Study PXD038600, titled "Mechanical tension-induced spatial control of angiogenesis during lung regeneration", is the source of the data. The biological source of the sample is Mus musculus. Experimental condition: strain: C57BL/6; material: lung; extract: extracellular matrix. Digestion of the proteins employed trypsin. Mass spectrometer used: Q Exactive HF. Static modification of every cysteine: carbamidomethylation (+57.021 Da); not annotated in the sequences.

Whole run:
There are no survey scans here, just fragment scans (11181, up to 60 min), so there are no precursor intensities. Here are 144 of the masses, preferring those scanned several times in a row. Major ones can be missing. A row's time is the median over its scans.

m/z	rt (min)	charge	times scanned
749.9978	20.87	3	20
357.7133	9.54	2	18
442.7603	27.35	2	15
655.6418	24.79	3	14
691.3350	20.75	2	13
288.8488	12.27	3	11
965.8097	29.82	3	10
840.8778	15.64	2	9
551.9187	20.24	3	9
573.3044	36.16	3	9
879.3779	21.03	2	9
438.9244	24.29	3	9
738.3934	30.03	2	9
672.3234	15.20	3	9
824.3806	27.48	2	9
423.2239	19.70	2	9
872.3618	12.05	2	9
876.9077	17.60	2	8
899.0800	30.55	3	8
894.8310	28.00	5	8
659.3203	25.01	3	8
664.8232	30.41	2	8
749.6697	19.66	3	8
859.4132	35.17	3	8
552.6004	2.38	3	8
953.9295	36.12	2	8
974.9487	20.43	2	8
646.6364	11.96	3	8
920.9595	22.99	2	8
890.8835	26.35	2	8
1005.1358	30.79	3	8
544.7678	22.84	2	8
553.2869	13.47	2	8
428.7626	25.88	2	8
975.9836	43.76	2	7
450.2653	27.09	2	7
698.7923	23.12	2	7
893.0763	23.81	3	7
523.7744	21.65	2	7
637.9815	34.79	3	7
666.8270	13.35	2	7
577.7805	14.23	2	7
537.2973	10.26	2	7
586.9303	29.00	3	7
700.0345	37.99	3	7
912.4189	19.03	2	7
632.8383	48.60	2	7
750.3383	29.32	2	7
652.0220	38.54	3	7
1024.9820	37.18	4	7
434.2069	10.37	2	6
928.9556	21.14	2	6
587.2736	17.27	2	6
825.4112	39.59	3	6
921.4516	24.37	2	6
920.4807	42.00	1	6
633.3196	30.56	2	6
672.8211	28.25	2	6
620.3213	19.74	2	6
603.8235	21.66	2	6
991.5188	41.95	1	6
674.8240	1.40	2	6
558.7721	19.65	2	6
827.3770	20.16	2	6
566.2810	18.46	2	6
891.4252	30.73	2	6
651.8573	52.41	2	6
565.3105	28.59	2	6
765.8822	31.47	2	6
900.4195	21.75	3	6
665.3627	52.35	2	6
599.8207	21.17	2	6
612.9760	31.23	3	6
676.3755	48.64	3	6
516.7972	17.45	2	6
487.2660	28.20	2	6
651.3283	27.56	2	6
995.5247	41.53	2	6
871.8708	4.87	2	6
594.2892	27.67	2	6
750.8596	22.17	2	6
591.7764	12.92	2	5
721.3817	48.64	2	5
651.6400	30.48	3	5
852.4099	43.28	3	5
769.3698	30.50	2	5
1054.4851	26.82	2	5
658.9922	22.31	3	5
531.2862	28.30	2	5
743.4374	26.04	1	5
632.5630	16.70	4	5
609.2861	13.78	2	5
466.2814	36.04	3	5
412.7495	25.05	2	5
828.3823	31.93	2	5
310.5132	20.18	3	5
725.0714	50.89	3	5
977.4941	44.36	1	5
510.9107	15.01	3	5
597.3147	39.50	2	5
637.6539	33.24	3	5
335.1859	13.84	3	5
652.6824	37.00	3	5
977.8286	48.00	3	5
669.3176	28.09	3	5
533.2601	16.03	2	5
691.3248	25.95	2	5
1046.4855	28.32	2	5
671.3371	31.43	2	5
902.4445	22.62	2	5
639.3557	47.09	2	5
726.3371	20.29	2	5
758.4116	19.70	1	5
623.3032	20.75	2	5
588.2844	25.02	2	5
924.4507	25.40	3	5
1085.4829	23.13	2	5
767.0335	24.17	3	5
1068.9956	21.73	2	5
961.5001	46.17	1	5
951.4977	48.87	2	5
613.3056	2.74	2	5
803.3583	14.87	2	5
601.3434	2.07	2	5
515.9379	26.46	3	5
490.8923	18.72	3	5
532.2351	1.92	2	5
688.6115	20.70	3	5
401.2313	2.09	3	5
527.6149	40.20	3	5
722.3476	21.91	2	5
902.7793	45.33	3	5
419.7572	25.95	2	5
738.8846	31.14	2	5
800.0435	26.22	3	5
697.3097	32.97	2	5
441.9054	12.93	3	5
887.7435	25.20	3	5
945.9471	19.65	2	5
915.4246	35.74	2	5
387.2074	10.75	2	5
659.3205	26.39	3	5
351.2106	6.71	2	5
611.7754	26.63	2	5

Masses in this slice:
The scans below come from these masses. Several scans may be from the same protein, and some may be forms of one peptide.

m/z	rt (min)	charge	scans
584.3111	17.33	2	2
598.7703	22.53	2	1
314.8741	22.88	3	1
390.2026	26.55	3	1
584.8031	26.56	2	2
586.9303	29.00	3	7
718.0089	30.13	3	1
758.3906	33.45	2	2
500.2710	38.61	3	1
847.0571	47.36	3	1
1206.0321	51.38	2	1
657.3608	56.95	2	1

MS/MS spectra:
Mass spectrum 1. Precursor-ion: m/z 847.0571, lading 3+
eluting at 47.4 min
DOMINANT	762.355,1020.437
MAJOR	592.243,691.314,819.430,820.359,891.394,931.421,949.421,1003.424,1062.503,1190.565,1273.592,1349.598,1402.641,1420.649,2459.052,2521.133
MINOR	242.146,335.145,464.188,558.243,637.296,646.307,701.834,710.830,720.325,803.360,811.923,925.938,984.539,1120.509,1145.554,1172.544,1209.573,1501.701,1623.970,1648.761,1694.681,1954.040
Peaks accounted for: y2 +CR = 335.145, y3 +E = 464.188, y4 +Q = 592.243, y5 +V = 691.314, y6 +A = 762.355, y7 +E = 891.394, y8 +E = 1020.437, y11 +TEV = 1349.598, b6 = 720.325, b8 +TQ = 949.421, b9 +L = 1062.503, b10 +Q = 1190.565, b11²⁺ +T = 646.307, b12 +E = 1420.649, b12²⁺ = 710.830, b14 +VE = 1648.761, y8-NH3 = 1003.424, b7-H2O = 803.360, b8-H2O = 931.421, b10-H2O = 1172.544, b11-H2O = 1273.592, b11-H2O²⁺ = 637.296, b12-H2O = 1402.641, b12-H2O²⁺ = 701.834, b13-H2O = 1501.701, int(QL) = 242.146
What it could be:
- KM(ox)ESDLTQLQTEVEEAVQECR | 0.99

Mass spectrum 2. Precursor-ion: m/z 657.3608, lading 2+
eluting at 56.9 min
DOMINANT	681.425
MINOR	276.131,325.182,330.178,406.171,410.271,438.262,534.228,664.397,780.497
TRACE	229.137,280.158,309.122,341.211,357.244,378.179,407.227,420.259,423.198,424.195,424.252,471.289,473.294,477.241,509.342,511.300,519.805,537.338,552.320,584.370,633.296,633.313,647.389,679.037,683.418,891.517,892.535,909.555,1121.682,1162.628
Peaks accounted for: y3 +IPK = 357.244, y4 +N = 471.289, y5 +L = 584.370, y6 +P = 681.425, y6²⁺ = 341.211, y7 +V = 780.497, b3 +(pyro)-QFF = 406.171, b4 +Q = 534.228, b5 +V = 633.296, y6-NH3 = 664.397, y8-NH3 = 891.517, y9-NH3²⁺ = 519.805, a3 = 378.179, int(FQ) = 276.131, int(QVP) = 325.182, int(FFQ) = 423.198, int(VPLN) = 424.252
What it could be:
- (pyro)-QFFQVPLNIPK | 0.99

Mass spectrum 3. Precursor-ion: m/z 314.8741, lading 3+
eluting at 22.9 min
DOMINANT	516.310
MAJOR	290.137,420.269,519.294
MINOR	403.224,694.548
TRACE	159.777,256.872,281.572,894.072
Peaks accounted for: y3 +QQK = 403.224, y4 +L = 516.310
What it could be:
- VKKALQQK | 0.80
- anything else | 0.20

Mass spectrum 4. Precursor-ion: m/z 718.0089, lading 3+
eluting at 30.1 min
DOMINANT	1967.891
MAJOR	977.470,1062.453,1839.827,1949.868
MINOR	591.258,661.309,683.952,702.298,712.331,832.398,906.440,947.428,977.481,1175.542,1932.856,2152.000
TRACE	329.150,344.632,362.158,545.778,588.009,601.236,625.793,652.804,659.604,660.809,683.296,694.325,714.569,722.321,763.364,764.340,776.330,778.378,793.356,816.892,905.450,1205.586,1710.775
Peaks accounted for: y5 = 591.258, y7 +LQ = 832.398, y8 +D = 947.428, y9 +D = 1062.453, y10 +L = 1175.542, y15 = 1710.775, y16 +E = 1839.827, y17 +Q = 1967.891, y18³⁺ +L = 694.325, b7 = 778.378, b8 +Q = 906.440, b9 +A = 977.481, b10²⁺ +L = 545.778, b11 +D = 1205.586, b12²⁺ +D = 660.809, b15²⁺ +LQA = 816.892, y6-NH3 = 702.298, y17-H2O = 1949.868, precursor-NH3³⁺ = 712.331, precursor = 2152.000
What it could be:
- ALQEAHQQALDDLQAEEDK | 0.99

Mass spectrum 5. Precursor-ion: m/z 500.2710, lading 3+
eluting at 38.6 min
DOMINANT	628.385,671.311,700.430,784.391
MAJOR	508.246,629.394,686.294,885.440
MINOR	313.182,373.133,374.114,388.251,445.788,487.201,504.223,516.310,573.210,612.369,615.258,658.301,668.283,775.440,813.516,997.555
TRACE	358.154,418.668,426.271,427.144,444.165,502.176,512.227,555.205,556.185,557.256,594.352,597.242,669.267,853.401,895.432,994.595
Peaks accounted for: y3 +LQK = 388.251, y4 +Q = 516.310, y5 +L = 629.394, y6 +A = 700.430, y7 +L = 813.516, b4 = 487.201, b5 +Q = 615.258, b6 +A = 686.294, y5-NH3 = 612.369, b5-H2O = 597.242, b6-H2O = 668.283, b6-NH3 = 669.267, a6 = 658.301, int(QAL) = 313.182, int(DEQ) = 373.133, int(EDE) = 374.114, int(LALQ) = 426.271, int(EDEQ) = 502.176
What it could be:
- IEDEQALALQLQK | 0.99
Probably co-isolated: LTLYFEGR/2 at m/z 499.77, with y4 = 508.246, y5 = 671.311, y6 = 784.391, y7 = 885.440

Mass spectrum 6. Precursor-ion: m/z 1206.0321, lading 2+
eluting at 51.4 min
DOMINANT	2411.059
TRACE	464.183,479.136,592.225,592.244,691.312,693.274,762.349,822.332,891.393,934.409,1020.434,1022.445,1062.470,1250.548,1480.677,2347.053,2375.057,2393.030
Compared with scan 1, this peptide measures about 128.10 Da lighter. Shared peaks include scan 1's y3, y4, y5, y6, y7 and y8. Shifted by that mass: scan 1's b6 to 592.225 (b5 here), b9 to 934.409 (b8 here), b10 to 1062.470 (b9 here).
Peaks accounted for: y3 +ECR = 464.183, y4 +Q = 592.244, y5 +V = 691.312, y6 +A = 762.349, y7 +E = 891.393, y8 +E = 1020.434, b4 = 479.136, b5 +L = 592.225, b6 +T = 693.274, b8 +QL = 934.409, b9 +Q = 1062.470, precursor = 2411.059
What it could be:
- M(ox)ESDLTQLQTEVEEAVQECR | 0.99

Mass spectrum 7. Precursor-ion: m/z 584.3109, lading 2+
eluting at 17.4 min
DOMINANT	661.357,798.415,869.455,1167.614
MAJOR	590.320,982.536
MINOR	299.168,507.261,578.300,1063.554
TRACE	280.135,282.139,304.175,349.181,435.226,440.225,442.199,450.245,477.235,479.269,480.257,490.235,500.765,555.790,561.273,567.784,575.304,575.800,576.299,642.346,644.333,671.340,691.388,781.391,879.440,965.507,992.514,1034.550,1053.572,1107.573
Peaks accounted for: y3 +SSR = 349.181, y4 +Q = 477.235, y5 +L = 590.320, y6 +A = 661.357, y7 +H = 798.415, y8 +A = 869.455, y8²⁺ = 435.226, y9 +L = 982.536, y10 +A = 1053.572, b3 +NAL = 299.168, b5 +AH = 507.261, b6 +A = 578.300, b7 +L = 691.388, y6-NH3 = 644.333, y7-NH3 = 781.391, y9-NH3 = 965.507, b3-NH3 = 282.139, b5-NH3 = 490.235, b6-NH3 = 561.273, a5 = 479.269, precursor-H2O²⁺ = 575.304, precursor-NH3²⁺ = 575.800, precursor = 1167.614, int(HALQ) = 450.245
What it could be:
- NALAHALQSSR | 0.99

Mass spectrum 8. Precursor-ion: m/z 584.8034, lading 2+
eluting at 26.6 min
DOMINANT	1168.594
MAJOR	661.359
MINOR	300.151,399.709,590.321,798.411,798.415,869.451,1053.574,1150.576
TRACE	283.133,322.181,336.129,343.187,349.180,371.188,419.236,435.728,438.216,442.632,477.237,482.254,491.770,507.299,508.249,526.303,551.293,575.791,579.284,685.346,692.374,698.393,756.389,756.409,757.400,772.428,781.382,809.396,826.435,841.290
Compared with scan 7, this peptide measures about 0.99 Da heavier. Shared peaks include scan 7's y3, y4, y5, y6, y7, y8 and y10. Moved by the same mass: scan 7's b3 to 300.151, b5 to 508.249, b6 to 579.284, b7 to 692.374.
Peaks accounted for: y3 +SSR = 349.180, y4 +Q = 477.237, y5 +L = 590.321, y6 +A = 661.359, y7 +H = 798.415, y7²⁺ = 399.709, y8 +A = 869.451, y9²⁺ +L = 491.770, y10 +A = 1053.574, b3 +N(deam)AL = 300.151, b4 +A = 371.188, b5 +H = 508.249, b6 +A = 579.284, b7 +L = 692.374, y6-H2O²⁺ = 322.181, y7-NH3 = 781.382, precursor-H2O²⁺ = 575.791, precursor = 1168.594
What it could be:
- N(deam)ALAHALQSSR | 0.99

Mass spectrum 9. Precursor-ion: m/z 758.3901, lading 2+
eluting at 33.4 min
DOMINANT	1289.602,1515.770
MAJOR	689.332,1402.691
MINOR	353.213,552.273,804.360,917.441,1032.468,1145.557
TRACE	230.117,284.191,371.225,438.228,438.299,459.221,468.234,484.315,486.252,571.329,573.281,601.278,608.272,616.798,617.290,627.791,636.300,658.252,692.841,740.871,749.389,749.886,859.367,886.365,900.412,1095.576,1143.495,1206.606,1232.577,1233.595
Peaks accounted for: y3 +QYK = 438.228, y4 +N = 552.273, y5 +H = 689.332, y6 +D = 804.360, y7 +I = 917.441, y7²⁺ = 459.221, y8 +D = 1032.468, y9 +L = 1145.557, y9²⁺ = 573.281, y10 +S = 1232.577, y10²⁺ = 616.798, y11 +G = 1289.602, y12 +L = 1402.691, b3 +LLG = 284.191, b4 +S = 371.225, b5 +L = 484.315, b11 = 1206.606, y7-NH3 = 900.412, y10-NH3²⁺ = 608.272, y11-H2O²⁺ = 636.300, y12-H2O²⁺ = 692.841, b4-H2O = 353.213, precursor-H2O²⁺ = 749.389, precursor-NH3²⁺ = 749.886, precursor = 1515.770
What it could be:
- LLGSLDIDHNQYK | 0.99

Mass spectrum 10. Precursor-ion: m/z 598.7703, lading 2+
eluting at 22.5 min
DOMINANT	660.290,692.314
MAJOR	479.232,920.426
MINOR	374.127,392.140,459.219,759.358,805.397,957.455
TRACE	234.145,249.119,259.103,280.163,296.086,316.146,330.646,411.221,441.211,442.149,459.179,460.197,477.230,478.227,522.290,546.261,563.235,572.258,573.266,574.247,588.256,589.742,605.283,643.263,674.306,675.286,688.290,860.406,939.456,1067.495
Peaks accounted for: y2 +SK = 234.145, y4 +QN(deam) = 477.230, y5 +Q = 605.283, y6 +S = 692.314, y7 +I = 805.397, y8 +D = 920.426, y9 +F = 1067.495, b3 +EFD = 392.140, y4-H2O = 459.219, y4-NH3 = 460.197, y5-NH3 = 588.256, y6-H2O = 674.306, y6-NH3 = 675.286, b2-H2O = 259.103, b3-H2O = 374.127, b5-H2O = 574.247, a2 = 249.119, int(DIS) = 316.146, int(SQQN(deam)) = 459.179
What it could be:
- EFDISQQN(deam)SK | 0.95

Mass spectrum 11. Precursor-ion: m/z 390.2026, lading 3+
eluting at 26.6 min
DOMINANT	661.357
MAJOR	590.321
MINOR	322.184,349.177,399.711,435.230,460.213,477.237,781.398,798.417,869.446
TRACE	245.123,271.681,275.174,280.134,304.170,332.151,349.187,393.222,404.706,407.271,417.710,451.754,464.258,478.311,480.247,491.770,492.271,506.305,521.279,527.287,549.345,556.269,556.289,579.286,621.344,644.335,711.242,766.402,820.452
The same neutral mass as scan 8, at another charge and at about the same time. Shared peaks include that scan's y3, y4, y5, y6, y7, y7²⁺, y8 and y9²⁺.
Peaks accounted for: y3 +SSR = 349.177, y4 +Q = 477.237, y5 +L = 590.321, y6 +A = 661.357, y7 +H = 798.417, y7²⁺ = 399.711, y8 +A = 869.446, y8²⁺ = 435.230, y9²⁺ +L = 491.770, y10²⁺ +A = 527.287, b6 = 579.286, y2-NH3 = 245.123, y3-NH3 = 332.151, y4-NH3 = 460.213, y6-NH3 = 644.335, y7-NH3 = 781.398, int(LAH) = 322.184, int(ALAH) = 393.222, y9²⁺ isotope = 492.271
What it could be:
- N(deam)ALAHALQSSR | 0.98

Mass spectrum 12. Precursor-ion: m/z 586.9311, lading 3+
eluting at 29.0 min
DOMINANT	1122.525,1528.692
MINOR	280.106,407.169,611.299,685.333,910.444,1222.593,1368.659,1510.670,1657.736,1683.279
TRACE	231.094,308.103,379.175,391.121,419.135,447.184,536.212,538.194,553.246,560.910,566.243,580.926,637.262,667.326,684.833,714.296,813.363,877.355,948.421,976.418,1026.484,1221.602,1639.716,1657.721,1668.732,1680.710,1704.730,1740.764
Peaks accounted for: y5 = 667.326, y7 +DK = 910.444, y9 +PD = 1122.525, y10 +V = 1221.602, y10²⁺ = 611.299, y11 +F = 1368.659, y11²⁺ = 684.833, y12 +C = 1528.692, y13 +E = 1657.736, y13³⁺ = 553.246, b2 +TE = 231.094, b4 +CF = 538.194, b5 +V = 637.262, y12-H2O = 1510.670, y13-H2O = 1639.716, precursor-H2O³⁺ = 580.926, int(CF) = 308.103, int(ECFV) = 536.212, y11²⁺ isotope = 685.333
What it could be:
- TECFVPDDKEEYVK | 0.99

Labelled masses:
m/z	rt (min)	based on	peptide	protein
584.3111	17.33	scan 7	NALAHALQSSR	Myh6 (or a close relative)
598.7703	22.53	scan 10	EFDISQQN(deam)SK	Myh6
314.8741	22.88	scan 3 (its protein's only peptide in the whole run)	VKKALQQK (uncertain)	Chmp1a, if the peptide is right (rests on one peptide)
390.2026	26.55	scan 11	N(deam)ALAHALQSSR	Myh6 (or a close relative)
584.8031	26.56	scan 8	N(deam)ALAHALQSSR	Myh6 (or a close relative)
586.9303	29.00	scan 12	TECFVPDDKEEYVK	Myh6
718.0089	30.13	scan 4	ALQEAHQQALDDLQAEEDK	Myh6 (or a close relative)
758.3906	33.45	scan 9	LLGSLDIDHNQYK	Myh6 (or a close relative)
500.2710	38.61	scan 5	IEDEQALALQLQK	Myh6
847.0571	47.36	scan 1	KM(ox)ESDLTQLQTEVEEAVQECR	Myh6
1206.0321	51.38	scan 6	M(ox)ESDLTQLQTEVEEAVQECR	Myh6
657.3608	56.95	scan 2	(pyro)-QFFQVPLNIPK	Gstk1

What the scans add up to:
- Scans 1, 4, 5, 6, 7, 8, 9, 10, 11 and 12: 8 peptides of Myosin-6 (Myh6, Q02566). These scans cover residues 35-48, 747-759, 1000-1018, 1086-1108, 1329-1339 and 1731-1751 of its 1938 residues. 3 of the peptides could also come from a close relative.